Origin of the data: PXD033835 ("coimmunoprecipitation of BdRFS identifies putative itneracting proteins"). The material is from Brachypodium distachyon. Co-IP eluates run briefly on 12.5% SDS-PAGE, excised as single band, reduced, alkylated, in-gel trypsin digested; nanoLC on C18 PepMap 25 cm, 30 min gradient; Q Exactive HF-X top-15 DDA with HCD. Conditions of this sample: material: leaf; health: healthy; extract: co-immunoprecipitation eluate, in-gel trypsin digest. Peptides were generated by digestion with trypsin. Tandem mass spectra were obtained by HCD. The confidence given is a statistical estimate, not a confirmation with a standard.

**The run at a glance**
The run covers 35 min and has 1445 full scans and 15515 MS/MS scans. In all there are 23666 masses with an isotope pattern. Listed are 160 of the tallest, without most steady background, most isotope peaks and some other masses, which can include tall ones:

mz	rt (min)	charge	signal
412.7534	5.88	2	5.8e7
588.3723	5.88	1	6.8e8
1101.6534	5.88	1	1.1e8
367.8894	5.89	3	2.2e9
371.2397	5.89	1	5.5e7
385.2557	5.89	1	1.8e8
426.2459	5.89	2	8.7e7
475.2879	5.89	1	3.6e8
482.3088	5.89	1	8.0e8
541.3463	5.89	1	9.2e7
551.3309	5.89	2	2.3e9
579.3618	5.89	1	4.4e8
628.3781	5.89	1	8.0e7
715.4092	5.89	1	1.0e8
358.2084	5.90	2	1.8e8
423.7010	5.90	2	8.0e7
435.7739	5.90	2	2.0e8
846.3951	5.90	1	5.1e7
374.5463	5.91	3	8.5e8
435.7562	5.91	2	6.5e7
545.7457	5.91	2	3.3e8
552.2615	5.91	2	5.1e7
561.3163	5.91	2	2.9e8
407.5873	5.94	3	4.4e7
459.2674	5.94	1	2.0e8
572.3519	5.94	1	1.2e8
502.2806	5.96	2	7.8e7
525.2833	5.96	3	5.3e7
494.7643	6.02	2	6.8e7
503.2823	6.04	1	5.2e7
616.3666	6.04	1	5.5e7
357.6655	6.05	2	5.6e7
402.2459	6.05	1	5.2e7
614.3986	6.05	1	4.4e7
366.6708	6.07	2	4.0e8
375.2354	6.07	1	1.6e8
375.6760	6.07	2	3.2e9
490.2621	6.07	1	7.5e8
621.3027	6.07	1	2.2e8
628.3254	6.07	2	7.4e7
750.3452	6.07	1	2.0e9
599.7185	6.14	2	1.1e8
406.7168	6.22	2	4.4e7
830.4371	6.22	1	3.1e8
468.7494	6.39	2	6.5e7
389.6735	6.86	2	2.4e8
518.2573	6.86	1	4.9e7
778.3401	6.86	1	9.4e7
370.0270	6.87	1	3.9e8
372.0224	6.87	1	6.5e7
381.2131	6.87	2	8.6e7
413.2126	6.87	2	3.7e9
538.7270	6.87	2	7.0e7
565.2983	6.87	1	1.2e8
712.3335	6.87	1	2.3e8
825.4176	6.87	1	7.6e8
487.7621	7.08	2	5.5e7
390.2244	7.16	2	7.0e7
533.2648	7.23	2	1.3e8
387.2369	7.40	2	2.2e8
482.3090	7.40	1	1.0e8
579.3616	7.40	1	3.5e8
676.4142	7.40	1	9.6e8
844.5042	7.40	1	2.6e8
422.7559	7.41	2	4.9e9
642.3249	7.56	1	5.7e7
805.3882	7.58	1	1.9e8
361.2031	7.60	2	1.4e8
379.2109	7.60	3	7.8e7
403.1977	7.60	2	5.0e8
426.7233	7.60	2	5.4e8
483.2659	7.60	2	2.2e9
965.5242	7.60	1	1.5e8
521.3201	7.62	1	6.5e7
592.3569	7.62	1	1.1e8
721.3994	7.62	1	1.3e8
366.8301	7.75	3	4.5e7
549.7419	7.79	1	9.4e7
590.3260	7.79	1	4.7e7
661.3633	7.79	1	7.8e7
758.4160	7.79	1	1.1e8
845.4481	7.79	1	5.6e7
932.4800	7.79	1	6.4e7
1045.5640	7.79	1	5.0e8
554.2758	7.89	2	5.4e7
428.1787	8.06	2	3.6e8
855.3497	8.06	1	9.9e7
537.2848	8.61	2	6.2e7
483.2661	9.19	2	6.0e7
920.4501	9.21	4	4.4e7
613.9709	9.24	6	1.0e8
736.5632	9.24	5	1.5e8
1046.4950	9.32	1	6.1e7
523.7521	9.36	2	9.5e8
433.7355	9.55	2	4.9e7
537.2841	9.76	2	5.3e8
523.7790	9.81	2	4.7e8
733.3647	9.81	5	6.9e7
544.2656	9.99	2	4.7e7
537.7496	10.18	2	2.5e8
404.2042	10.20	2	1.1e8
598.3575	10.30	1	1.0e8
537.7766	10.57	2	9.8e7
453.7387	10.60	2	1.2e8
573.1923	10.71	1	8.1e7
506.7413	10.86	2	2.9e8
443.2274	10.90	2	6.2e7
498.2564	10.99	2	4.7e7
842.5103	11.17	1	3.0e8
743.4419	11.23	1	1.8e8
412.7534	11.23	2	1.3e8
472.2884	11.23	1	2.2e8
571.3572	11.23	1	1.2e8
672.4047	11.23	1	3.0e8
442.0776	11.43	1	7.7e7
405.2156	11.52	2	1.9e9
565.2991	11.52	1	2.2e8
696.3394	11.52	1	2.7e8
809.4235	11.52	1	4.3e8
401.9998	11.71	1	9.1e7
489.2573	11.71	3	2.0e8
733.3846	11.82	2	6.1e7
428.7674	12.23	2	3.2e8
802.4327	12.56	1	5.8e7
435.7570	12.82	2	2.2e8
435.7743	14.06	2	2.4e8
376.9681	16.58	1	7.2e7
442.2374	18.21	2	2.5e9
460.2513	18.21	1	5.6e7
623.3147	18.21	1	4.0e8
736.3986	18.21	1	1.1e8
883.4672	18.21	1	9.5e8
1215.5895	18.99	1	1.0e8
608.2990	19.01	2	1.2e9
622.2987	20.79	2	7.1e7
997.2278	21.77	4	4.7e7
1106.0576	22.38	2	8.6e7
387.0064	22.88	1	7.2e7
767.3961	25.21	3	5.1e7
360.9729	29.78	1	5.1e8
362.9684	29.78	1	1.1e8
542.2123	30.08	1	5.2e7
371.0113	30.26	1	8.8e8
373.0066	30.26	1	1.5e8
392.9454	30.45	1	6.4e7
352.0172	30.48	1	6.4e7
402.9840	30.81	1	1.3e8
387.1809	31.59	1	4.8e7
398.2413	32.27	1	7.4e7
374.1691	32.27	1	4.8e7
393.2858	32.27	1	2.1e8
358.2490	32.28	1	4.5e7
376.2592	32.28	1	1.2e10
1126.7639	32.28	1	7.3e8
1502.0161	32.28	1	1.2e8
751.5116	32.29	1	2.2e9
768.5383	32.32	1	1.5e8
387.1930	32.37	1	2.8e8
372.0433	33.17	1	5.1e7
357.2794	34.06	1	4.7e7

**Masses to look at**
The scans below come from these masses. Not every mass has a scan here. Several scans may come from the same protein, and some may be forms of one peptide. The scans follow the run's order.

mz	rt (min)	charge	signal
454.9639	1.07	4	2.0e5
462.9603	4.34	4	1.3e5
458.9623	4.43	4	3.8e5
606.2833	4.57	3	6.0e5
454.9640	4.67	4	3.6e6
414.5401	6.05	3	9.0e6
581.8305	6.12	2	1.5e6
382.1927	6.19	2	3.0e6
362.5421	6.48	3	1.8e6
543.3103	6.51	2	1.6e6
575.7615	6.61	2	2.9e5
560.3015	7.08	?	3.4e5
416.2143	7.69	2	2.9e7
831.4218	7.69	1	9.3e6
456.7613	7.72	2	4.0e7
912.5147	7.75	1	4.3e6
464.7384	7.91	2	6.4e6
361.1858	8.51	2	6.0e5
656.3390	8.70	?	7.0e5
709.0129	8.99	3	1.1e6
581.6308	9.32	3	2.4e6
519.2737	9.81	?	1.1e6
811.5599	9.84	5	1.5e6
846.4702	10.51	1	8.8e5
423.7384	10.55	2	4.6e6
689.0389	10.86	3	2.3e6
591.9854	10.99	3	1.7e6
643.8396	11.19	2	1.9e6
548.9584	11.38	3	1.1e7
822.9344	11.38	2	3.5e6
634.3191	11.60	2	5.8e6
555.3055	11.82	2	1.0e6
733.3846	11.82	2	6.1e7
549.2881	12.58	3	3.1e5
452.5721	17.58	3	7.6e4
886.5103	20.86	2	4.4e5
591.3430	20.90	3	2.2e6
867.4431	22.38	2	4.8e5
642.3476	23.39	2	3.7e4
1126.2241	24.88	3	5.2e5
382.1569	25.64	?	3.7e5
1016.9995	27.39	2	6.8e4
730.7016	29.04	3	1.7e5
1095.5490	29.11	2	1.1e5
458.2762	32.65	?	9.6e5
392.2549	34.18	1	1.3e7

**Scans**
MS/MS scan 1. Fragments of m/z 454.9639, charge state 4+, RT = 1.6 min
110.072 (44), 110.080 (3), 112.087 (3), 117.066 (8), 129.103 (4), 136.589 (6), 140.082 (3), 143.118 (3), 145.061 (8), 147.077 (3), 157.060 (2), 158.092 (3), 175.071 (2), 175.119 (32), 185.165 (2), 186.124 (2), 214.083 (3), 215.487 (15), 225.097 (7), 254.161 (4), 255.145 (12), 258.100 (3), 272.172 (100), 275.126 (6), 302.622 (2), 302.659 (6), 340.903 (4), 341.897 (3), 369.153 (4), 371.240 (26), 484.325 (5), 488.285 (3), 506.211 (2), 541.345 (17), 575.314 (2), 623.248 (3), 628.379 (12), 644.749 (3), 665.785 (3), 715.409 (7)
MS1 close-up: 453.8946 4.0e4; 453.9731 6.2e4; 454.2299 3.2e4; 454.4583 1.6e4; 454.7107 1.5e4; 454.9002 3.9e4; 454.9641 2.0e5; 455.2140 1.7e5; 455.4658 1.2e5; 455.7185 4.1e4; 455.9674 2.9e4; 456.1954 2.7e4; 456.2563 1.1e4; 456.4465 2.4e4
Fragment ions: imm(R-NH3) = 112.087 | internal GS-CO = 117.066 | y2²⁺ = 136.589 | internal GS = 145.061 | internal SS-CO = 147.077 | internal SS-H2O = 157.060 | y1-NH3 = 158.092 | internal SS = 175.071 | y1 = 175.119 | y3²⁺ = 186.124 | y2-H2O = 254.161 | y2-NH3 = 255.145 | y2 = 272.172 | y3 = 371.240
Leading candidate: AAMPQQSENAADGSSVPR picked at isotope +1, probability 55% or other, probability 45%

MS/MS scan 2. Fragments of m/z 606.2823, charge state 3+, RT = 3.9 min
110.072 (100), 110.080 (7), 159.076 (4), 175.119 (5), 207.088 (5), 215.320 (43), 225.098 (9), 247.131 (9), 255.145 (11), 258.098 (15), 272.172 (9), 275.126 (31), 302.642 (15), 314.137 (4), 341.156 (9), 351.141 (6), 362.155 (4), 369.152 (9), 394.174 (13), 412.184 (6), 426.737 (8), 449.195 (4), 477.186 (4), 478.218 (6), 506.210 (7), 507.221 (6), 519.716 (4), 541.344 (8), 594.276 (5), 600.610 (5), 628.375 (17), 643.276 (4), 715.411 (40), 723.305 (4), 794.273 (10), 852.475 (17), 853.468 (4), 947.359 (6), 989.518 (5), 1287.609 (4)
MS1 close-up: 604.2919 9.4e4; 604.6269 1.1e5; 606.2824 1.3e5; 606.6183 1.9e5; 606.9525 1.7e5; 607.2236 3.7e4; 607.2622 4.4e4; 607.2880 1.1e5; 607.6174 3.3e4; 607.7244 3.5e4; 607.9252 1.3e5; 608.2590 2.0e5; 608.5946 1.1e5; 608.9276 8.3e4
Fragment ions: none made
Leading candidate: none found

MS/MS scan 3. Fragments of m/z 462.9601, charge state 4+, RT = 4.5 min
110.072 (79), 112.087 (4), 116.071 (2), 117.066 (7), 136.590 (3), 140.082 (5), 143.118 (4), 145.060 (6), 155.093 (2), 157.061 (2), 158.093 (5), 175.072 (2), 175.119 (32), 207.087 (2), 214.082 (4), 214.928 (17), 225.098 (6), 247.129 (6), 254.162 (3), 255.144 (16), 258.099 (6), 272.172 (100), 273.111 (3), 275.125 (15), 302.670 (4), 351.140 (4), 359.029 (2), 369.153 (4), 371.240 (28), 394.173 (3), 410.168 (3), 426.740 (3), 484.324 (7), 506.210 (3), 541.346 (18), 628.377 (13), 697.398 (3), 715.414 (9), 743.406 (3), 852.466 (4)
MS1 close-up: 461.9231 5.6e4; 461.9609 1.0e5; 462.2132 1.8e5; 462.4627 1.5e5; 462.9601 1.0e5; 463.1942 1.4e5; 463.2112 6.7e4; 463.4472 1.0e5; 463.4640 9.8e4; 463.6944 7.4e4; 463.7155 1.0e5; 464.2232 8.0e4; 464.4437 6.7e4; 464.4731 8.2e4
Fragment ions: none made
Leading candidate: no peptide assigned

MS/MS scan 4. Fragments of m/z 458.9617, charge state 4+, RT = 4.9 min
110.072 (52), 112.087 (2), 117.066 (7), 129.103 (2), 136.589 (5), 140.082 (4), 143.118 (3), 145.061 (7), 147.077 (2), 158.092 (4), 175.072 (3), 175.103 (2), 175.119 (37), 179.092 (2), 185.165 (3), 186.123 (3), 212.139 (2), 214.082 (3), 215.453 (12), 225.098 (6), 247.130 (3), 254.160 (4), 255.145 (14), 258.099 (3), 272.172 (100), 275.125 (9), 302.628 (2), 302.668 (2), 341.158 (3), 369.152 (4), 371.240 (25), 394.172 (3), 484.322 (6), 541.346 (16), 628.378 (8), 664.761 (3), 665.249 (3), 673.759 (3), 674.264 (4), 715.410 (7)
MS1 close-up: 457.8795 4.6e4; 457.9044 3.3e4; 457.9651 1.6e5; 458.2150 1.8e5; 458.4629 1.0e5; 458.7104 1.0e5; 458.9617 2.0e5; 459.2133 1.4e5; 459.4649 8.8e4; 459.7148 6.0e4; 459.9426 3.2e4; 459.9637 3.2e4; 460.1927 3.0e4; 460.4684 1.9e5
Fragment ions: none made
Leading candidate: no reliable match

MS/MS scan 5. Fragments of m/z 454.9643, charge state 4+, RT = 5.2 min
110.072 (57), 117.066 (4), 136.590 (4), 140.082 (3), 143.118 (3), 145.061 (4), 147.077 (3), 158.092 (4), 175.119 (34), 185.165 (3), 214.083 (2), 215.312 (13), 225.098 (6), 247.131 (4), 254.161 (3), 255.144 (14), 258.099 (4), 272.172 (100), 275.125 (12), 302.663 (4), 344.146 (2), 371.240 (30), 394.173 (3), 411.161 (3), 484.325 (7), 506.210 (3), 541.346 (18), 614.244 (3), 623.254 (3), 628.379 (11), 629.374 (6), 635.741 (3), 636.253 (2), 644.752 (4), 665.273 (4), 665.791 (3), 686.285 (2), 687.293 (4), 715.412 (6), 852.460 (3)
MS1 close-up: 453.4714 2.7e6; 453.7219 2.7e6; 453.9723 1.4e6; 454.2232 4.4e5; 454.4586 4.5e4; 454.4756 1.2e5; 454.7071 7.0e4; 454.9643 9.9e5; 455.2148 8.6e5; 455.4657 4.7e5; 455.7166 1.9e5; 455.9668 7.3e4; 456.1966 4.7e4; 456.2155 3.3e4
Fragment ions: internal GS-CO = 117.066 | y2²⁺ = 136.590 | internal GS = 145.061 | y1-NH3 = 158.092 | y1 = 175.119 | y2-H2O = 254.161 | y2-NH3 = 255.144 | y2 = 272.172 | y3 = 371.240
Leading candidate: AAMPQQSENAADGSSVPR picked at isotope +1, probability 60% or other, probability 40%

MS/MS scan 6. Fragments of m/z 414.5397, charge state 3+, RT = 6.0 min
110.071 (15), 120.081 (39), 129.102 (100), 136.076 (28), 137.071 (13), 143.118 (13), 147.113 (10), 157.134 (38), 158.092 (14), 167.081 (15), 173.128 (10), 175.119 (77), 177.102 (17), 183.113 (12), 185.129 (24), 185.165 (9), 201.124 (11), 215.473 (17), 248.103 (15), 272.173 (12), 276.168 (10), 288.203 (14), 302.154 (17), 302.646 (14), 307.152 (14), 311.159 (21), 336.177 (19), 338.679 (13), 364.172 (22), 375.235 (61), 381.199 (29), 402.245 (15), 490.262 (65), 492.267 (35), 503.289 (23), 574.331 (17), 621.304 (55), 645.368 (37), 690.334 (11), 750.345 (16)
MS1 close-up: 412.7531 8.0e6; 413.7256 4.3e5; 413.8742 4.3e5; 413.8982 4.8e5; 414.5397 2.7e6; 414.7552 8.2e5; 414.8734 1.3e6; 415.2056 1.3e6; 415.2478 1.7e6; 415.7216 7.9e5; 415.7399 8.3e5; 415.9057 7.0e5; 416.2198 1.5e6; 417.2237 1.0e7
Fragment ions: none made
Leading candidate: no confident match

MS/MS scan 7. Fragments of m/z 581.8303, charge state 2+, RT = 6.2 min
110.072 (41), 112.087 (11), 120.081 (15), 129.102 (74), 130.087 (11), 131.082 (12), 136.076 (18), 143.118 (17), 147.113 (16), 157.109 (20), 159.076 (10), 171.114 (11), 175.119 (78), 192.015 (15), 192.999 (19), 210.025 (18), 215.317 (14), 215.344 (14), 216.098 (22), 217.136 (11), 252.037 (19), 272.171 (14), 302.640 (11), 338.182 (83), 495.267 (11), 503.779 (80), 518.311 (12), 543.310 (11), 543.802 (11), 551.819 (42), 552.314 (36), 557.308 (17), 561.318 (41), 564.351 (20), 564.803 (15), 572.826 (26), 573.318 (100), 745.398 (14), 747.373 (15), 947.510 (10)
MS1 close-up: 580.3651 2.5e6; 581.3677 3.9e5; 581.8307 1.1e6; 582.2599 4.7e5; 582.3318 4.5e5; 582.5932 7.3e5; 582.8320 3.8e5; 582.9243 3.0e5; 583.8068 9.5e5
Fragment ions: none made
Leading candidate: unassigned

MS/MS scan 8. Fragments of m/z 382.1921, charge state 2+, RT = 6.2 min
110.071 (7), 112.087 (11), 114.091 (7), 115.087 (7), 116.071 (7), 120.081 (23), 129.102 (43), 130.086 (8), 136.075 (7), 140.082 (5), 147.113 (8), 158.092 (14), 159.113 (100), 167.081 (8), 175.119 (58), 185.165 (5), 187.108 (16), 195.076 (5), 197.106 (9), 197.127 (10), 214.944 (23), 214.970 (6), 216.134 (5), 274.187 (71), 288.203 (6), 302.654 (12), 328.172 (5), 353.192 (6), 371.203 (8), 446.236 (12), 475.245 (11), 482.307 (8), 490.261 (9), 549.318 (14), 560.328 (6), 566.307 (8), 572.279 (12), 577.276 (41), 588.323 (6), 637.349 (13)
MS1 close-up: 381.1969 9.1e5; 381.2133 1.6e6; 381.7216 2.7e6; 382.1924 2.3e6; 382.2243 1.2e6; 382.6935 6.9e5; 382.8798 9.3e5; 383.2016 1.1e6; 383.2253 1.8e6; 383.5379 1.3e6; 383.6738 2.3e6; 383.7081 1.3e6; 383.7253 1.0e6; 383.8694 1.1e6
Fragment ions: imm(R-NH3) = 112.087 | y1-NH3 = 158.092 | a2 = 159.113 | y1 = 175.119 | b2 = 187.108 | y2 = 274.187 | y3-H2O = 371.203 | y4 = 446.236 | y5 = 577.276
Leading candidate: SVMGDVR, probability 65% or other, probability 35%

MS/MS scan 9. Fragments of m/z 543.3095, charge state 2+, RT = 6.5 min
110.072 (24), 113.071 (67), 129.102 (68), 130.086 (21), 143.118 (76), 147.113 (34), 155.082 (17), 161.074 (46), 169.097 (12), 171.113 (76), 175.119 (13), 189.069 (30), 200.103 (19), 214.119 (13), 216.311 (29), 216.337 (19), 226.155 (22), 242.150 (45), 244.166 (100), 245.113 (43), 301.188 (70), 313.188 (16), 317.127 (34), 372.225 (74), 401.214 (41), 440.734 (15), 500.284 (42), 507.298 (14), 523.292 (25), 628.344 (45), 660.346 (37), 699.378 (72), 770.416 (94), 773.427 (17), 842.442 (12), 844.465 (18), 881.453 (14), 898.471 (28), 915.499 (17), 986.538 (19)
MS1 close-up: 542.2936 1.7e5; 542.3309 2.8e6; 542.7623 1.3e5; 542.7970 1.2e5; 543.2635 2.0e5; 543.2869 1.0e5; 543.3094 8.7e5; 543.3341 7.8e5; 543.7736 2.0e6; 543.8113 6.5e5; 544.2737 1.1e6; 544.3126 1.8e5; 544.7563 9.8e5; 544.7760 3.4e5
Fragment ions: y1-H2O = 129.102 | y1-NH3 = 130.086 | a2 = 143.118 | y1 = 147.113 | b2 = 171.113 | y2-H2O = 226.155 | y2 = 244.166 | y3 = 313.188 | b6 = 660.346 | b7 = 773.427 | b8 = 842.442 | y8-NH3 = 898.471 | y8 = 915.499
Leading candidate: GLM[Oxidation]SRVLS[Dehydrated]PK, probability 90%

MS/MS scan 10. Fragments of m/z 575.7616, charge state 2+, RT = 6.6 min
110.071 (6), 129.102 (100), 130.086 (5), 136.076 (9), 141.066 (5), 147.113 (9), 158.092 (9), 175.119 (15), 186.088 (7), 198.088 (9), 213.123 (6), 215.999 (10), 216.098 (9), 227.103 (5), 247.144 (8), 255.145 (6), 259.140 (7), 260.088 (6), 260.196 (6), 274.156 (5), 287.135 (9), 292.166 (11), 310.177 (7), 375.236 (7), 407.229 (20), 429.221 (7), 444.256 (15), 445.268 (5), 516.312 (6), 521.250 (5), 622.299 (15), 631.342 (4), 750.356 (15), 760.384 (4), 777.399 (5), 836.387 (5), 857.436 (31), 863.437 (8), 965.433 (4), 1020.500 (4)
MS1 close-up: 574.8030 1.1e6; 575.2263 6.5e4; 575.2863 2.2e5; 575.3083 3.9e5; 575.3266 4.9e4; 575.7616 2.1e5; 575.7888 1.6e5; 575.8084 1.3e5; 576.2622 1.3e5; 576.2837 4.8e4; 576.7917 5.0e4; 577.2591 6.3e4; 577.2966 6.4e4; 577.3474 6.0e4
Fragment ions: imm(Y) = 136.076 | a2 = 158.092 | y1 = 175.119 | b2 = 186.088 | a3 = 287.135 | y4 = 444.256 | y7 = 836.387 | y8 = 965.433
Leading candidate: NAENYDPTAR, probability 80% or other, probability 20%

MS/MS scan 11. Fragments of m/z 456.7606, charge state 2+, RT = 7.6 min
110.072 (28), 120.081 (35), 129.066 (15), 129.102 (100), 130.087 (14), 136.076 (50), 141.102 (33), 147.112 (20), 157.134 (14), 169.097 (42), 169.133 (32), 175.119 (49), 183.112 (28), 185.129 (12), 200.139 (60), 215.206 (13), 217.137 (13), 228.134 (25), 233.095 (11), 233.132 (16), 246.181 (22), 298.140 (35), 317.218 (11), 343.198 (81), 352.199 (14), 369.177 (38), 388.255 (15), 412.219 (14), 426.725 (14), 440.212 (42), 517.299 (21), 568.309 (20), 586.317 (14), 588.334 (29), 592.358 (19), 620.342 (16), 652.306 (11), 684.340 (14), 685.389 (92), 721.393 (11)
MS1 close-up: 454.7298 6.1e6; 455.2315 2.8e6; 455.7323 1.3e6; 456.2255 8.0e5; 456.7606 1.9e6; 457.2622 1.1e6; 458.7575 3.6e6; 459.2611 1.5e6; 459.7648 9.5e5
Fragment ions: b2 = 129.066 | a3 = 200.139 | b3 = 228.134 | y2 = 246.181 | internal PAE = 298.140 | y3 = 317.218 | y7²⁺ = 343.198 | internal PAEA = 369.177 | y4 = 388.255 | internal PAEAA = 440.212 | y5 = 517.299 | internal PAEAAK = 568.309 | y6 = 588.334 | y7 = 685.389
Leading candidate: AGVPAEAAKV, probability 95%

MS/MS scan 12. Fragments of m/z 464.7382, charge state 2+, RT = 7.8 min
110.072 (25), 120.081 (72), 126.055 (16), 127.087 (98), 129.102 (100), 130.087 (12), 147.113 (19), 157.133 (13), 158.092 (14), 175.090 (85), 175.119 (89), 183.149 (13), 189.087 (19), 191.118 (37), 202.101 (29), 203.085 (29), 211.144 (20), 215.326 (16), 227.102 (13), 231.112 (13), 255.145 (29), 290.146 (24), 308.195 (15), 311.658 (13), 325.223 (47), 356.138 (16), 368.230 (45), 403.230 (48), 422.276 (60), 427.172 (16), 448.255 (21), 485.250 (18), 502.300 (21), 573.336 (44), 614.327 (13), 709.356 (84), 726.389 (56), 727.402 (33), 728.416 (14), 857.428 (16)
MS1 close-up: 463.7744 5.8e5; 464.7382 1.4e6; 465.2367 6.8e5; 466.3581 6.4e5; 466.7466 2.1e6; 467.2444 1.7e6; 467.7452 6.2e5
Fragment ions: imm(H) = 110.072 | y1-NH3 = 158.092 | a2 = 175.090 | y1 = 175.119 | b2 = 203.085 | y2 = 290.146 | b3 = 356.138 | y3 = 403.230 | b4 = 427.172 | y4 = 502.300 | y5 = 573.336 | y6-NH3 = 709.356 | y6 = 726.389 | y7 = 857.428
Leading candidate: AMH[Oxidation]AVIDR, probability 90%

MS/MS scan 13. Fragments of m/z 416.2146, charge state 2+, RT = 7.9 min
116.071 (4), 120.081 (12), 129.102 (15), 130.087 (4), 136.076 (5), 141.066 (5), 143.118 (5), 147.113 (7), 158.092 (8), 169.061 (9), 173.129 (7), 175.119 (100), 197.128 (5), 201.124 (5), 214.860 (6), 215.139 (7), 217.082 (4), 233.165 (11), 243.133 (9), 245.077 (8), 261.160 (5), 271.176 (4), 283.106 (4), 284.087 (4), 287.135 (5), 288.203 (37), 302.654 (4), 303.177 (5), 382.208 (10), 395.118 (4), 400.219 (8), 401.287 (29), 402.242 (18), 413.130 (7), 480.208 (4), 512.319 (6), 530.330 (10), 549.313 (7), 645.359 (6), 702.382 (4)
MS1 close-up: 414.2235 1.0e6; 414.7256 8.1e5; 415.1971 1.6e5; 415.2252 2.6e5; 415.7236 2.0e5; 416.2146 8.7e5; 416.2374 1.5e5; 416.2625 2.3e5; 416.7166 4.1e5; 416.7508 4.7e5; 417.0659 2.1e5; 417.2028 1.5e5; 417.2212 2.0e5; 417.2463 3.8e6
Fragment ions: y1-NH3 = 158.092 | b2-H2O = 169.061 | y1 = 175.119 | internal EI-CO = 215.139 | internal N[Deamidated]E-CO = 217.082 | internal EI = 243.133 | internal N[Deamidated]E = 245.077 | y2-NH3 = 271.176 | b3-H2O = 284.087 | y2 = 288.203 | y3 = 401.287 | b4-H2O = 413.130 | y4-H2O = 512.319 | y4 = 530.330 | y5 = 645.359 | y6 = 702.382
Leading candidate: EGN[Deamidated]EIIR, probability 99%

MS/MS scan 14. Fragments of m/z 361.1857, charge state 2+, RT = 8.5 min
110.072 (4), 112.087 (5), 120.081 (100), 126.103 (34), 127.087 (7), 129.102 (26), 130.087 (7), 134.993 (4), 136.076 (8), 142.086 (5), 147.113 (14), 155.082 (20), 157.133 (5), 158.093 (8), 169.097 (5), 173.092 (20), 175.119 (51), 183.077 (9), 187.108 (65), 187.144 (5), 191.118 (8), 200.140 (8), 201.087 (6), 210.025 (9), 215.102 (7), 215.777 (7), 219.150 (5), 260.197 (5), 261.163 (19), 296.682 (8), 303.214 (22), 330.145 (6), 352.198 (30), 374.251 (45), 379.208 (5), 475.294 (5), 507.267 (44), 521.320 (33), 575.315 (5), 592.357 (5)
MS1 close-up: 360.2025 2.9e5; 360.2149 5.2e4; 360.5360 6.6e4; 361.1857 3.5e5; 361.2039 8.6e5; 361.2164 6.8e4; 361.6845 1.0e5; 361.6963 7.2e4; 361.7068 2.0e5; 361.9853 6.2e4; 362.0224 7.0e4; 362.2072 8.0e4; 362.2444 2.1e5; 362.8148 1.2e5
Fragment ions: imm(R-NH3) = 112.087 | imm(F) = 120.081 | y1-NH3 = 158.093 | y1 = 175.119 | a2 = 187.108 | b2 = 215.102 | y3 = 379.208 | y5 = 507.267
Leading candidate: DVGAGFR, probability 60% or other, probability 40%

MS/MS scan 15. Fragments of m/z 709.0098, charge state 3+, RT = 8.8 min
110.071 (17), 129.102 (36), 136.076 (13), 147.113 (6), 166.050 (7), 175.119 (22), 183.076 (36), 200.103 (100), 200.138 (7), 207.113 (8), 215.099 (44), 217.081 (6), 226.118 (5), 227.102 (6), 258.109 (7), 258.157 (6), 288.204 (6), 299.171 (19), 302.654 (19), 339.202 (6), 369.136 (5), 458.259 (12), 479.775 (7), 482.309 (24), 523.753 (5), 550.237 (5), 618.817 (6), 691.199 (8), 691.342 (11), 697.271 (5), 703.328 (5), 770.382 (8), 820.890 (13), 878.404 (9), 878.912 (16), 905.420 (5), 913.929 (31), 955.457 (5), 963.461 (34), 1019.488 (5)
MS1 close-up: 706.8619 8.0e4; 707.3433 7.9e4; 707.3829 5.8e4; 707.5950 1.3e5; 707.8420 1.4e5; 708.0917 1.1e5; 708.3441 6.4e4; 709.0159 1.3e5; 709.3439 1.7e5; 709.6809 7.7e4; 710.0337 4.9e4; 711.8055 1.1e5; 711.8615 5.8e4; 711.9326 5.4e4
Fragment ions: none made
Leading candidate: unassigned

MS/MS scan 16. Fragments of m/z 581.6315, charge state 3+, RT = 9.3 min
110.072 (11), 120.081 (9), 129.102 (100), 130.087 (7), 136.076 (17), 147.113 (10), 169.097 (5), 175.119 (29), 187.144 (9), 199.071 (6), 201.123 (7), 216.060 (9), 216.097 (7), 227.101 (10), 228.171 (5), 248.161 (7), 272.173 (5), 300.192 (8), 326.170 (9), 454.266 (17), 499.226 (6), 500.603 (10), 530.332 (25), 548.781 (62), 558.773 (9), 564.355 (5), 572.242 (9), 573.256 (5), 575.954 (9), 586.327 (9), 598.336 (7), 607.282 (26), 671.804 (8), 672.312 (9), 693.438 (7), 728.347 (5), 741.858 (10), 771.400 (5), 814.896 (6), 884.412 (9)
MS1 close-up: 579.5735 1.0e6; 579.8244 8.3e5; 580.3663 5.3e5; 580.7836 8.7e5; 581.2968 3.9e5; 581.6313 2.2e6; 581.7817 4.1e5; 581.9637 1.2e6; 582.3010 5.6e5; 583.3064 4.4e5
Fragment ions: y1 = 175.119 | a2 = 216.097 | y13³⁺ = 500.603 | y4 = 530.332 | b5 = 572.242 | prec-NH3³⁺ = 575.954 | y10²⁺ = 586.327 | b11²⁺ = 607.282 | b12²⁺ = 671.804 | b13²⁺ = 728.347
Leading candidate: NEGRDLAREGN[Deamidated]EIIR, probability 80% or other, probability 20%

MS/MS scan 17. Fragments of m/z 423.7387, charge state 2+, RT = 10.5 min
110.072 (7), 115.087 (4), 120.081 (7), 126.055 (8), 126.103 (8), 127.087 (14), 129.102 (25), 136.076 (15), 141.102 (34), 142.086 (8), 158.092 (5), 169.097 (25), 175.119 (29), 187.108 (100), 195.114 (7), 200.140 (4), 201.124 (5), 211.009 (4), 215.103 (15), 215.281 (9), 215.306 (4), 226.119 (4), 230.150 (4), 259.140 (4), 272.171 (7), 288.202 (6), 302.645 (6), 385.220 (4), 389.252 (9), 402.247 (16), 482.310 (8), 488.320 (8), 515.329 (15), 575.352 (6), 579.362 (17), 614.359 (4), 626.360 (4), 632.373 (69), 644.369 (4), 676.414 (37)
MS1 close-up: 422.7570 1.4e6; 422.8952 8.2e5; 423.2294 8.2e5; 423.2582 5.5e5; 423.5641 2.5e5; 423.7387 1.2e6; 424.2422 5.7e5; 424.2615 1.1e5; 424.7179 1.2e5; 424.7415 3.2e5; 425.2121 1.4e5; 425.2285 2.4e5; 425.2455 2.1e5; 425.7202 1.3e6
Fragment ions: y1-NH3 = 158.092 | y1 = 175.119 | a2 = 187.108 | b2 = 215.103 | y2-NH3 = 259.140 | y3 = 389.252 | y4 = 488.320 | y5 = 575.352 | y6-H2O = 614.359 | y6 = 632.373
Leading candidate: DVGSVITR, probability 99%

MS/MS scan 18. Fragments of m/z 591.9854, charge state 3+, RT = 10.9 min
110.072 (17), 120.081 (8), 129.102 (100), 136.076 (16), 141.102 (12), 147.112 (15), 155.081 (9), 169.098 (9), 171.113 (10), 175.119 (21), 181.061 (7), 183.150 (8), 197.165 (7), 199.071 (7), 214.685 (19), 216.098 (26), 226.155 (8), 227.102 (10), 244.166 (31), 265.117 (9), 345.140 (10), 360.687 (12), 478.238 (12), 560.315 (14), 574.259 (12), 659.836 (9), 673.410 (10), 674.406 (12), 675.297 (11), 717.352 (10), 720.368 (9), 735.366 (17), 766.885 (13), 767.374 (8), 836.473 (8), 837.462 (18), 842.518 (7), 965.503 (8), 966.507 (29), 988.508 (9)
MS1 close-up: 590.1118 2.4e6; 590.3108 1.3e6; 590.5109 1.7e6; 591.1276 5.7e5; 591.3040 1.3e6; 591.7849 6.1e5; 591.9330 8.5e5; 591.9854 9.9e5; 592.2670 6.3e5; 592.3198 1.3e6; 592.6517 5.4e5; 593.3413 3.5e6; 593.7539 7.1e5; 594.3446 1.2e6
Fragment ions: imm(F) = 120.081 | y1-H2O = 129.102 | y1 = 147.112 | y2-H2O = 226.155 | y2 = 244.166 | y12²⁺ = 659.836 | y13²⁺ = 717.352 | y6 = 735.366 | y14²⁺ = 766.885 | y9 = 988.508
Leading candidate: KLVN[Deamidated]SKDGPVSFEQPK, probability 90%

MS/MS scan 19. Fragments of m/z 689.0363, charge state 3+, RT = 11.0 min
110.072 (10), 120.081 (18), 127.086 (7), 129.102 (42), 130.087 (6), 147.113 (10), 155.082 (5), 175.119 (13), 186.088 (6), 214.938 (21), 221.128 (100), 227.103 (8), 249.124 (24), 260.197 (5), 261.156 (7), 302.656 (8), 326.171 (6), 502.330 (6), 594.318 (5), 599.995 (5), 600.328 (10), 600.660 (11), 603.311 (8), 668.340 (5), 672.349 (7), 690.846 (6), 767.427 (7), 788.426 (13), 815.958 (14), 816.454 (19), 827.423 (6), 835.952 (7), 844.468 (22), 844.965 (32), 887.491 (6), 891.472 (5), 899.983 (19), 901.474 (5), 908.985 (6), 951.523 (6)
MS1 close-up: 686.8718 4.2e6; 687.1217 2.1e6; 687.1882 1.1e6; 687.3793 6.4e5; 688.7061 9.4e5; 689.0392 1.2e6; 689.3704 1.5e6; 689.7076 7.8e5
Fragment ions: imm(H) = 110.072 | imm(F) = 120.081 | internal GP-CO = 127.086 | y1-H2O = 129.102 | y1-NH3 = 130.087 | y1 = 147.113 | internal GP = 155.082 | a2 = 221.128 | b2 = 249.124 | y2 = 261.156 | y4 = 502.330 | y5-NH3 = 600.328 | y13²⁺ = 767.427 | y14²⁺ = 815.958 | y14²⁺ M+1 = 816.454 | y15-NH3²⁺ = 835.952 | y15²⁺ = 844.468 | y15²⁺ M+1 = 844.965 | y16-H2O²⁺ = 899.983 | y16²⁺ = 908.985
Leading candidate: TFQ[Deamidated]GPPHGIQVERDKLNK, probability 75% or TFQGPPHGIQVERDKLNK picked at isotope +1, probability 15% or other, probability 10%
Either deamidation, or the instrument picked a heavier isotope.

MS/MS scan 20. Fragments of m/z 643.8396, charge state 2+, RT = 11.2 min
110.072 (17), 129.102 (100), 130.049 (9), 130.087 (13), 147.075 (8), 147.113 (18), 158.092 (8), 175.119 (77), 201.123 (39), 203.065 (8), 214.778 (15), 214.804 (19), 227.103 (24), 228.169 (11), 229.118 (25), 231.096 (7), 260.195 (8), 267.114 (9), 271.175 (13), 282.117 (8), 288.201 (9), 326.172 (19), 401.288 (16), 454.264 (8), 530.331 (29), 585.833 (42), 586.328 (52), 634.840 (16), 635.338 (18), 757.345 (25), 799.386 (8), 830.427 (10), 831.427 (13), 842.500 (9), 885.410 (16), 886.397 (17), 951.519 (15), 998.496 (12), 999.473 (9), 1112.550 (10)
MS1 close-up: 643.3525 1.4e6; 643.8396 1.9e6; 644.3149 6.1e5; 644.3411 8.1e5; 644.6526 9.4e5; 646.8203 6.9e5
Compared with scan 13, this peptide measures about 455.25 Da heavier. Shared peaks include that scan's y1, y2, y3 and y4.
Fragment ions: y1-NH3 = 158.092 | y1 = 175.119 | a2 = 201.123 | b2 = 229.118 | y2-NH3 = 271.175 | y2 = 288.201 | y3 = 401.288 | y4 = 530.331 | y10²⁺ = 586.328 | prec-H2O²⁺ = 634.840 | prec-NH3²⁺ = 635.338 | b7 = 757.345 | y7 = 831.427 | b8 = 886.397 | b9 = 999.473 | b10 = 1112.550
Leading candidate: DLAREGN[Deamidated]EIIR, probability 98%

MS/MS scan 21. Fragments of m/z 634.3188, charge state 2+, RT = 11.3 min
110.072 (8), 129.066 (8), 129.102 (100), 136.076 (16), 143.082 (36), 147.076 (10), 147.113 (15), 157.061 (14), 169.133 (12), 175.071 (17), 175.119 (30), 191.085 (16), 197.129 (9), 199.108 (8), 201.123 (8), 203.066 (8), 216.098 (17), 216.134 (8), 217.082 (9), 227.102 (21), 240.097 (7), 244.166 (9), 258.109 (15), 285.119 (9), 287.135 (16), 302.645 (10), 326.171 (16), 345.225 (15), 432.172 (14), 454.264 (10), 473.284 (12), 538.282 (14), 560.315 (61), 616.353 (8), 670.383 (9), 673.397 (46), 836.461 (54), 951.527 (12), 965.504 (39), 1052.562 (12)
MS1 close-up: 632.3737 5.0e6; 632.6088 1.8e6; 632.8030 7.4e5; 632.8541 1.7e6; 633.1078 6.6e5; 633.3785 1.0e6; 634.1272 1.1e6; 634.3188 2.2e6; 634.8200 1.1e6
Fragment ions: imm(Y) = 136.076 | a2 = 147.076 | b2-H2O = 157.061 | b2 = 175.071 | y1 = 175.119 | internal IS = 201.123 | internal SQ = 216.098 | internal QE-H2O = 240.097 | internal QE = 258.109 | b3-H2O = 285.119 | y3 = 345.225 | b4 = 432.172 | y4 = 473.284 | y9-H2O²⁺ = 538.282 | y5 = 560.315 | y6 = 673.397 | y7 = 836.461 | y8 = 965.504
Leading candidate: SSQEYISQGLR, probability 99%

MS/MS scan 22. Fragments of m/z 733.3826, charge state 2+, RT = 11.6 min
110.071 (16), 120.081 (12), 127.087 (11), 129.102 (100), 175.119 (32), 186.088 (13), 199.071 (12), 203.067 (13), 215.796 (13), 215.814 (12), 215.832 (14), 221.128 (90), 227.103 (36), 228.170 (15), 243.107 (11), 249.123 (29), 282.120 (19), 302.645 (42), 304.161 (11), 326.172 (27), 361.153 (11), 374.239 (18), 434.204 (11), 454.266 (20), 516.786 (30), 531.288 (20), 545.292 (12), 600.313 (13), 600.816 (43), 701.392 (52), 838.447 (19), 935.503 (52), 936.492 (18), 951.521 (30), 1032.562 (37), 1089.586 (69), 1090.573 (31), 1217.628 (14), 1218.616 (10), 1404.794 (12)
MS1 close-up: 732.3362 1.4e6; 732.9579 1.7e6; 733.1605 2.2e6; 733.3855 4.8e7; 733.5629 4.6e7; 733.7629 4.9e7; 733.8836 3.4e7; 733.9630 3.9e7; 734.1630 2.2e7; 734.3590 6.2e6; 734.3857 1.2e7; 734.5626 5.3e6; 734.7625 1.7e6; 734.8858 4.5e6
Fragment ions: imm(H) = 110.071 | imm(F) = 120.081 | y1 = 175.119 | internal QG = 186.088 | a2 = 221.128 | b2 = 249.123 | y2 = 304.161 | b4 = 434.204 | y9²⁺ = 516.786 | y4 = 531.288 | y10²⁺ = 545.292 | y11-H2O²⁺ = 600.313 | y11-NH3²⁺ = 600.816 | y6 = 701.392 | y7 = 838.447 | y8 = 935.503 | y9 = 1032.562 | y10 = 1089.586 | y11 = 1217.628
Leading candidate: TFQGPPHGIQVER, probability 99%

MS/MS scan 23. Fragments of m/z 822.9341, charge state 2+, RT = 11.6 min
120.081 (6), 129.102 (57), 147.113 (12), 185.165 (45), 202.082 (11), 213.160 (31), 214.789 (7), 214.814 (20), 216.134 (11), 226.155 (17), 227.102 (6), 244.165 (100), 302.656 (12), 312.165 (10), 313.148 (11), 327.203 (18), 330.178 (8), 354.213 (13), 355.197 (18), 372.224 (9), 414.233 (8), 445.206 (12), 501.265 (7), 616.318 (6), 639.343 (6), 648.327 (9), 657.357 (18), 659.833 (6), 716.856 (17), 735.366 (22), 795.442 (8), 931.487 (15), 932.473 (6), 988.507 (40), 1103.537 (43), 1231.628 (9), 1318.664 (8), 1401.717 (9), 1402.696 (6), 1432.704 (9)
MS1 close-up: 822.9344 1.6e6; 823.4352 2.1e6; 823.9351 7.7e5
Against scan 18, this peptide measures about 129.08 Da lighter. Recurring here: that scan's y1, y2, y6, y9 and y12²⁺.
Fragment ions: imm(F) = 120.081 | y1-H2O = 129.102 | y1 = 147.113 | a2 = 185.165 | internal NS = 202.082 | b2 = 213.160 | internal SK = 216.134 | y2-H2O = 226.155 | y2 = 244.165 | internal NSK-H2O = 312.165 | b3 = 327.203 | internal NSK = 330.178 | y3-H2O = 354.213 | y3-NH3 = 355.197 | y3 = 372.224 | b4 = 414.233 | internal NSKD = 445.206 | y4 = 501.265 | y11²⁺ = 616.318 | b6-H2O = 639.343 | y5 = 648.327 | b6 = 657.357 | y12²⁺ = 659.833 | y13²⁺ = 716.856 | y6 = 735.366 | y8 = 931.487 | y9 = 988.507 | y10 = 1103.537 | y11 = 1231.628 | y12 = 1318.664 | y13 = 1432.704
Leading candidate: LVNSKDGPVSFEQPK, probability 99%

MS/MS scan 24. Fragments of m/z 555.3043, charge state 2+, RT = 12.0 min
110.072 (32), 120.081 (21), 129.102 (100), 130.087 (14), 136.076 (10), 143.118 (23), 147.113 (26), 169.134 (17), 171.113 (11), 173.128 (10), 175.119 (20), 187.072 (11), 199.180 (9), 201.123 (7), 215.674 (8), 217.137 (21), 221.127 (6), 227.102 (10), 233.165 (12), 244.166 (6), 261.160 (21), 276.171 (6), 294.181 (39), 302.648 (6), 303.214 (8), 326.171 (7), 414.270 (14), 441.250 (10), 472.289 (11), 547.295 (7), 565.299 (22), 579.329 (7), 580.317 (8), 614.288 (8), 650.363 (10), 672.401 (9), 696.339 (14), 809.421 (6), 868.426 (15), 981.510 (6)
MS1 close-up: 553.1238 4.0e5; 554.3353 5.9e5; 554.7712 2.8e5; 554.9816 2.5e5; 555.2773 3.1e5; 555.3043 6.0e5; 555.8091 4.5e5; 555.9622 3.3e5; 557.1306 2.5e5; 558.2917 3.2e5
Fragment ions: y1-H2O = 129.102 | y1-NH3 = 130.087 | imm(Y) = 136.076 | y1 = 147.113 | y4 = 414.270 | b6 = 696.339 | y8 = 868.426 | y9 = 981.510
Leading candidate: KLTCSYPGIK, probability 90%

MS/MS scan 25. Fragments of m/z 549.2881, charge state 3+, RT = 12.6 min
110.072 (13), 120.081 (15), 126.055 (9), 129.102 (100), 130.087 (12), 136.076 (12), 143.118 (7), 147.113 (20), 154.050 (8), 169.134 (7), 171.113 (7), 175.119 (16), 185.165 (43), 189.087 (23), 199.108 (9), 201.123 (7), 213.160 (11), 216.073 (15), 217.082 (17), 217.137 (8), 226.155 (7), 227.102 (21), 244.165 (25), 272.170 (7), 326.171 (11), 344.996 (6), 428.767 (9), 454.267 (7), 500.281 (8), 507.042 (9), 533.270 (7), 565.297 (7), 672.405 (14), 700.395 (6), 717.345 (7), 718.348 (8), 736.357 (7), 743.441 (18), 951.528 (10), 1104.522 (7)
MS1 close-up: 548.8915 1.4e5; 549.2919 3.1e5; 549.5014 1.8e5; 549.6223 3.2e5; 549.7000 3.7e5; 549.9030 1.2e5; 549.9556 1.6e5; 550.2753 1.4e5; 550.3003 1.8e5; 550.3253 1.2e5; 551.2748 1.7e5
Compared with scan 23, the neutral mass is about 0.99 Da heavier. The peaks in common include that scan's b2, y1 and y2. Moved by the same mass, divided by the ion's charge: that scan's y6 to 736.357, y10 to 1104.522, y13²⁺ to 717.345.
Fragment ions: imm(F) = 120.081 | y1-H2O = 129.102 | y1-NH3 = 130.087 | y1 = 147.113 | a2 = 185.165 | b2 = 213.160 | y2-H2O = 226.155 | y2 = 244.165 | y13²⁺ = 717.345 | y6-H2O = 718.348 | y6 = 736.357 | y10 = 1104.522
Leading candidate: LVNSKDGPVSFEQ[Deamidated]PK, probability 85% or other, probability 15%

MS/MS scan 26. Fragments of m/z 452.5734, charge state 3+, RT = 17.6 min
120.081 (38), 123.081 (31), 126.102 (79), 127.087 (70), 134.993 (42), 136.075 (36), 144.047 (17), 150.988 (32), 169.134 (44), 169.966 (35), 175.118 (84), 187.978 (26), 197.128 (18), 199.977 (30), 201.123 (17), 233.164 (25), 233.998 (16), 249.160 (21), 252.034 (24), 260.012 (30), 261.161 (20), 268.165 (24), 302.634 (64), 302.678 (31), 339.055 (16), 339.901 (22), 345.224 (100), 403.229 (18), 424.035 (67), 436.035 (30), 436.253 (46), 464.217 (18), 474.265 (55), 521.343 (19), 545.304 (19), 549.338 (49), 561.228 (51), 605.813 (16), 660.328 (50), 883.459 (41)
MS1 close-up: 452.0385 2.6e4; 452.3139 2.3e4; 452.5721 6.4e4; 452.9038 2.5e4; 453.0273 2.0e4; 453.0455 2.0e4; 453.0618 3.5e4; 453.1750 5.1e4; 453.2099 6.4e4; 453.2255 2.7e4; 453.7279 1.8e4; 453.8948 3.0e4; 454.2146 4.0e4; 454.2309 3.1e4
Fragment ions: a2 = 169.134 | y1 = 175.118 | b2 = 197.128 | b3 = 268.165 | y3 = 403.229 | b5 = 436.253 | y4 = 474.265 | a6 = 521.343 | y5 = 545.304 | b6 = 549.338 | y6 = 660.328
Leading candidate: PVAPALM[Oxidation]DAAVER, probability 99%

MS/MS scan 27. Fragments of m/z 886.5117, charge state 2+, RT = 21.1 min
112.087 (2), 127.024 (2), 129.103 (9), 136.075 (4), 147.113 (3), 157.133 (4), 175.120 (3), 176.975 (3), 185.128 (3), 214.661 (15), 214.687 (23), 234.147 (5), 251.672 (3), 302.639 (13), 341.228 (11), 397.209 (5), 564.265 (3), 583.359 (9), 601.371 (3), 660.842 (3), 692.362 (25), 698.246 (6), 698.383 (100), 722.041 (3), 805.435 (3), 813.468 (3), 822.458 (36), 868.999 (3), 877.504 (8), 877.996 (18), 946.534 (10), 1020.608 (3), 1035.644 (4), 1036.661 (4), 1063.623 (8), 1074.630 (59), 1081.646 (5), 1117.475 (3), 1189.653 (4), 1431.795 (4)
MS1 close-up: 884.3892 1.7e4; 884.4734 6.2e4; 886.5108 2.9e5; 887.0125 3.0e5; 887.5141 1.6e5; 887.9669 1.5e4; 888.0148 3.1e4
Fragment ions: imm(R-NH3) = 112.087 | y1-H2O = 129.103 | imm(Y) = 136.075 | y1 = 147.113 | a2 = 157.133 | b2 = 185.128 | y2 = 234.147 | b3 = 341.228 | y3 = 397.209 | b5 = 583.359 | y6 = 692.362 | b6 = 698.383 | y7 = 805.435 | b14²⁺ = 813.468 | prec-H2O²⁺ = 877.504 | prec-NH3²⁺ = 877.996 | b9-NH3 = 1063.623 | y9 = 1074.630 | y10 = 1189.653 | y12 = 1431.795
Leading candidate: ALRLEDLRIPPTYSK, probability 99%

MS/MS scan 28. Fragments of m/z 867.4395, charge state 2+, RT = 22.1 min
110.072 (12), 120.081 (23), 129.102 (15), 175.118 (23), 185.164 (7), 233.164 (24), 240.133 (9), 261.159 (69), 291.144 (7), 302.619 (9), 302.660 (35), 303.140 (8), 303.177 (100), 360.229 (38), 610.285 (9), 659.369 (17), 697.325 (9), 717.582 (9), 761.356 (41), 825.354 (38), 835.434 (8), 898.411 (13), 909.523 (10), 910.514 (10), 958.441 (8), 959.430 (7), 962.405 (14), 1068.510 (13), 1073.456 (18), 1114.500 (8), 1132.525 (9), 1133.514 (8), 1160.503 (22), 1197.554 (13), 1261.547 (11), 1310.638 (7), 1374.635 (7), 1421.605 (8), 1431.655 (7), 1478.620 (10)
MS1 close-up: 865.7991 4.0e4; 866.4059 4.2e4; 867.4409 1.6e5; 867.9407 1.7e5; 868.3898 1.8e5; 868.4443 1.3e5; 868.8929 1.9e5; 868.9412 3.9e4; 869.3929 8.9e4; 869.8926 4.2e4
Fragment ions: imm(H) = 110.072 | imm(F) = 120.081 | y1 = 175.118 | a2 = 233.164 | b2 = 261.159 | y2 = 303.177 | b3 = 360.229 | b6 = 659.369 | y6-CH4SO = 761.356 | y6 = 825.354 | prec-CH4SO²⁺ = 835.434 | y7-CH4SO = 898.411 | b8 = 909.523 | y7 = 962.405 | y9-H2O = 1114.500 | y9 = 1132.525 | y10-CH4SO = 1197.554 | y10 = 1261.547 | y11-CH4SO = 1310.638 | y11 = 1374.635
Leading candidate: IFVIEGLHPM[Oxidation]YDQR, probability 98%

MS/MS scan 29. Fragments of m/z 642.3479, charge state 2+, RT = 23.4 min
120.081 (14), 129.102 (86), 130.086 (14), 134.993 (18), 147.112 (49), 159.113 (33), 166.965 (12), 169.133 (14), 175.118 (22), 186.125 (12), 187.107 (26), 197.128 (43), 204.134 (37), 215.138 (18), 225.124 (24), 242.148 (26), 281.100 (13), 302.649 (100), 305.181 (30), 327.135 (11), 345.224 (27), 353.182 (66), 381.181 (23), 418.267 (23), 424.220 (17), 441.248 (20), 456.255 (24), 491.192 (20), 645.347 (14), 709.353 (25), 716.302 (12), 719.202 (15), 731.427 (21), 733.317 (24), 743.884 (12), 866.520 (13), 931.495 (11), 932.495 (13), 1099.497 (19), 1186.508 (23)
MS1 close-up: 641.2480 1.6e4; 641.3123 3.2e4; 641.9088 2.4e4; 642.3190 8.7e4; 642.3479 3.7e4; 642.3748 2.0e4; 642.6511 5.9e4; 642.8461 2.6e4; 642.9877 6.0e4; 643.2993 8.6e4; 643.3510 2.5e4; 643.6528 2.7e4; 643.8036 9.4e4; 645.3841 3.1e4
Fragment ions: y1-H2O = 129.102 | y1-NH3 = 130.086 | y1 = 147.112 | y2-H2O = 186.125 | y2-NH3 = 187.107 | a2 = 197.128 | y2 = 204.134 | b2 = 225.124 | y3 = 305.181 | b3 = 353.182 | y4 = 418.267 | b4 = 424.220 | y7 = 731.427
Leading candidate: [Gln->pyro-Glu]-QLQAEDVVITGK, probability 99%

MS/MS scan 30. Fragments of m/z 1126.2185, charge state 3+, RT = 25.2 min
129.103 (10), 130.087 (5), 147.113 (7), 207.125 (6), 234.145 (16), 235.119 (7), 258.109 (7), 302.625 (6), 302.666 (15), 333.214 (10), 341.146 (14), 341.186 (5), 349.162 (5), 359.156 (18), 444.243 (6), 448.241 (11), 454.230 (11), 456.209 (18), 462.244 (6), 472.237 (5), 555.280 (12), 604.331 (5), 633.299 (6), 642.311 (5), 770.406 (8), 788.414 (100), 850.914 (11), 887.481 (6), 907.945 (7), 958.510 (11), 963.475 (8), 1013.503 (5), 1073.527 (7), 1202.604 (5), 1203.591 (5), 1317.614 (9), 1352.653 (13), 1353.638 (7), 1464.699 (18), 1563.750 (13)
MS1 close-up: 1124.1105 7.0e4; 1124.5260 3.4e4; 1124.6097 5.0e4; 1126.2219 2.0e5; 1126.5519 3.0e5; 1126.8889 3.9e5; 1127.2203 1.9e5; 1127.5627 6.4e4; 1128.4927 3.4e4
Fragment ions: y1-H2O = 129.103 | y1-NH3 = 130.087 | y1 = 147.113 | internal PH-CO = 207.125 | y2 = 234.145 | internal PH = 235.119 | b3 = 258.109 | y6²⁺ = 302.666 | y3 = 333.214 | b4-H2O = 341.146 | internal PHN = 349.162 | b4 = 359.156 | y9²⁺ = 444.243 | y4 = 448.241 | b5-H2O = 454.230 | internal PSGVD = 456.209 | internal PHNI = 462.244 | b5 = 472.237 | b6-H2O = 555.280 | y6 = 604.331 | y8-H2O = 770.406 | y8 = 788.414 | b16²⁺ = 850.914 | y9 = 887.481 | y10 = 958.510 | b9 = 963.475 | y11 = 1073.527 | y12 = 1202.604 | y13 = 1317.614 | b13 = 1352.653 | y14 = 1464.699 | y15 = 1563.750
Leading candidate: AGETITFKN[Deamidated]NAGFPHNIVFDEDAVPSGVDVSK, probability 85% or AGETITFKNN[Deamidated]AGFPHNIVFDEDAVPSGVDVSK, probability 10%
The site of the modification is ambiguous.

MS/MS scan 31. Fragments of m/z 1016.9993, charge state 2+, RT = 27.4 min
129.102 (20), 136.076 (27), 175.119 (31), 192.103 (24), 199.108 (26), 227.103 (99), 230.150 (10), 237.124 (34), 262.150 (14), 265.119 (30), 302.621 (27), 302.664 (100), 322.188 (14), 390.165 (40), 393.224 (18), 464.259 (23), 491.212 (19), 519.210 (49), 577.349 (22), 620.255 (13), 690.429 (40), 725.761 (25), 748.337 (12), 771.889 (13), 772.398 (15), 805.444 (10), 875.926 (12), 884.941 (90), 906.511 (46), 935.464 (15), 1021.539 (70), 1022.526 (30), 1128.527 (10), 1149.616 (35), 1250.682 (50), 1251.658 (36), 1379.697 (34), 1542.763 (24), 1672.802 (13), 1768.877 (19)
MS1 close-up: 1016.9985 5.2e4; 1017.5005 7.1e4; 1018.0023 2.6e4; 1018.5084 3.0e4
Fragment ions: imm(Y) = 136.076 | y1 = 175.119 | internal TP = 199.108 | internal PE = 227.103 | internal TK = 230.150 | a2 = 237.124 | b2 = 265.119 | y2 = 322.188 | internal PEY = 390.165 | y3 = 393.224 | y4 = 464.259 | b4 = 491.212 | internal PEYE = 519.210 | y5 = 577.349 | internal PEYET = 620.255 | y6 = 690.429 | y13²⁺ = 771.889 | y7 = 805.444 | y15-H2O²⁺ = 875.926 | y15²⁺ = 884.941 | y8 = 906.511 | y16²⁺ = 935.464 | y9 = 1021.539 | y10 = 1149.616 | y11 = 1250.682 | y12 = 1379.697 | y13 = 1542.763 | y15 = 1768.877
Leading candidate: YTPEYETKDTDILAAFR, probability 99%

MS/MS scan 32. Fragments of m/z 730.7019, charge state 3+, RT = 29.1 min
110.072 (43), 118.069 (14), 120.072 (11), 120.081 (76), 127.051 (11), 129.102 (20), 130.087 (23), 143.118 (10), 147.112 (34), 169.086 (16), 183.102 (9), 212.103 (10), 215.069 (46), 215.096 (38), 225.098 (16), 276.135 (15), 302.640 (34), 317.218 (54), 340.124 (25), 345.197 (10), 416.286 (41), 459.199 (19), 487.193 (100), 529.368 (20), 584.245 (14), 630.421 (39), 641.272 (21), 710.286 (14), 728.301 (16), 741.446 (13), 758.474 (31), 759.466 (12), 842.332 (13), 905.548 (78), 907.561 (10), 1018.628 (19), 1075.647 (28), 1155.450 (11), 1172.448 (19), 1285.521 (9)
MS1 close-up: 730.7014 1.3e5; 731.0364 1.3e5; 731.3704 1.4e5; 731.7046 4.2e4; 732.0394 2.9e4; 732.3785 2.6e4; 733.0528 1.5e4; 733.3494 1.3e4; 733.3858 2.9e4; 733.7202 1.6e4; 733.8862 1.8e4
Fragment ions: imm(H) = 110.072 | imm(F) = 120.081 | y1-H2O = 129.102 | y1-NH3 = 130.087 | y1 = 147.112 | b2 = 225.098 | internal FQ = 276.135 | y3 = 317.218 | b3 = 340.124 | y4 = 416.286 | a4 = 459.199 | b4 = 487.193 | y5 = 529.368 | b5 = 584.245 | y6 = 630.421 | b6 = 641.272 | b7-H2O = 710.286 | b7 = 728.301 | y7-NH3 = 741.446 | y7 = 758.474 | b8 = 842.332 | y8 = 905.548 | y9 = 1018.628 | y10 = 1075.647 | b12 = 1172.448
Leading candidate: HSDFPGSNN[Deamidated]GTGLFQTIVGLK, probability 90%

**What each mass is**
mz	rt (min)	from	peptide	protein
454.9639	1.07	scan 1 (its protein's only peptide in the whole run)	AAMPQQSENAADGSSVPR picked at isotope +1 (uncertain)	Uncharacterized protein (I1GPE4), if the peptide is right (rests on one peptide)
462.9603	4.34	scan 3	not assigned	-
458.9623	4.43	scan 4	not assigned	-
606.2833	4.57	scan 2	not assigned	-
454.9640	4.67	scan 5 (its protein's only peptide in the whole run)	AAMPQQSENAADGSSVPR picked at isotope +1 (uncertain)	Uncharacterized protein (I1GPE4), if the peptide is right (rests on one peptide)
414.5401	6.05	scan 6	not assigned	-
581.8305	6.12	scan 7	not assigned	-
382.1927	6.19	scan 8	SVMGDVR (uncertain)	PdxS/SNZ N-terminal domain-containing protein (I1H4K1), if the peptide is right
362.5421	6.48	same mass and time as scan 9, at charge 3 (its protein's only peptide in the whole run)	GLM[Oxidation]SRVLS[Dehydrated]PK	Uncharacterized protein (I1HFE3) (rests on one peptide)
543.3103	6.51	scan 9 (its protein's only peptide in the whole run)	GLM[Oxidation]SRVLS[Dehydrated]PK	Uncharacterized protein (I1HFE3) (rests on one peptide)
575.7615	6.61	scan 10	NAENYDPTAR (uncertain)	Ribulose bisphosphate carboxylase/oxygenase activase, chloroplastic (I1IJ15), if the peptide is right
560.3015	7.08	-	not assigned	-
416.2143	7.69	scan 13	EGN[Deamidated]EIIR	rbcL
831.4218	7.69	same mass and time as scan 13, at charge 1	EGN[Deamidated]EIIR	rbcL
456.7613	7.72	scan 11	AGVPAEAAKV	Phosphoribulokinase (I1ICV8)
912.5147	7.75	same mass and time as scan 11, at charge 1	AGVPAEAAKV	Phosphoribulokinase (I1ICV8)
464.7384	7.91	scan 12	AMH[Oxidation]AVIDR	rbcL
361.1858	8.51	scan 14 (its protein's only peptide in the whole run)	DVGAGFR (uncertain)	PH domain-containing protein (I1H5X4), if the peptide is right (rests on one peptide)
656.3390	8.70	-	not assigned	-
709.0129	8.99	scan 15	not assigned	-
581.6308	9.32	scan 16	NEGRDLAREGN[Deamidated]EIIR (uncertain)	rbcL, if the peptide is right
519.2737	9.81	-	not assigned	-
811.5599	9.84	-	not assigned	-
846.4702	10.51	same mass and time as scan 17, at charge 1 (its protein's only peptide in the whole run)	DVGSVITR	chitinase (I1I5T0) (rests on one peptide)
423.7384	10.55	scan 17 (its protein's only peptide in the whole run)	DVGSVITR	chitinase (I1I5T0) (rests on one peptide)
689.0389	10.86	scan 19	TFQ[Deamidated]GPPHGIQVERDKLNK (uncertain)	rbcL
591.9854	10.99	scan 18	KLVN[Deamidated]SKDGPVSFEQPK	Ribulose bisphosphate carboxylase/oxygenase activase, chloroplastic (I1IJ15)
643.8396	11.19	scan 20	DLAREGN[Deamidated]EIIR	rbcL
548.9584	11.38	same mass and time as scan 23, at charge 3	LVNSKDGPVSFEQPK	Ribulose bisphosphate carboxylase/oxygenase activase, chloroplastic (I1IJ15)
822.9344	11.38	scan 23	LVNSKDGPVSFEQPK	Ribulose bisphosphate carboxylase/oxygenase activase, chloroplastic (I1IJ15)
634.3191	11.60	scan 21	SSQEYISQGLR	Ribulose bisphosphate carboxylase/oxygenase activase, chloroplastic (I1IJ15)
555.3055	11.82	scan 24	KLTCSYPGIK	Phosphoribulokinase (I1ICV8)
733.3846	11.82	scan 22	TFQGPPHGIQVER	rbcL
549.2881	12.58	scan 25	LVNSKDGPVSFEQ[Deamidated]PK	Ribulose bisphosphate carboxylase/oxygenase activase, chloroplastic (I1IJ15)
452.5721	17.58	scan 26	PVAPALM[Oxidation]DAAVER	Carbonic anhydrase (A0A0Q3ISW1)
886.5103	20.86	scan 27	ALRLEDLRIPPTYSK	rbcL
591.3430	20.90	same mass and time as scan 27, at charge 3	ALRLEDLRIPPTYSK	rbcL
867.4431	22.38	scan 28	IFVIEGLHPM[Oxidation]YDQR	Phosphoribulokinase (I1ICV8)
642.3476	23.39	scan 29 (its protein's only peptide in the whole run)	[Gln->pyro-Glu]-QLQAEDVVITGK	Small ribosomal subunit protein bS1c (I1H638) (rests on one peptide)
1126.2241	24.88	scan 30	AGETITFKN[Deamidated]NAGFPHNIVFDEDAVPSGVDVSK (site uncertain)	Plastocyanin (I1H252)
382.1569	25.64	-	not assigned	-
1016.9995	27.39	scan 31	YTPEYETKDTDILAAFR	rbcL
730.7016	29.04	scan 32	HSDFPGSNN[Deamidated]GTGLFQTIVGLK	Phosphoribulokinase (I1ICV8)
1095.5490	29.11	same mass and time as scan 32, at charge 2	HSDFPGSNN[Deamidated]GTGLFQTIVGLK	Phosphoribulokinase (I1ICV8)
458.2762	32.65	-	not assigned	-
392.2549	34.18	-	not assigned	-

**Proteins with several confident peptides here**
- Scans 11, 24, 28 and 32: 4 peptides of Phosphoribulokinase (LOC100837995, I1ICV8). These scans cover residues 174-187, 300-309, 362-382 and 395-404 of its 404 residues.
- Scans 12, 13, 19, 20, 22, 27 and 31: 7 peptides of Ribulose bisphosphate carboxylase large chain (rbcL, B3TN59). These scans cover residues 25-41, 132-164, 296-303 and 436-446 of its 476 residues. Scan 16 may belong here too.
- Scans 18, 21, 23 and 25: 3 peptides of Ribulose bisphosphate carboxylase/oxygenase activase, chloroplastic (LOC100836073, I1IJ15). These scans cover residues 101-111 and 363-378 of its 465 residues. Scan 10 may belong here too.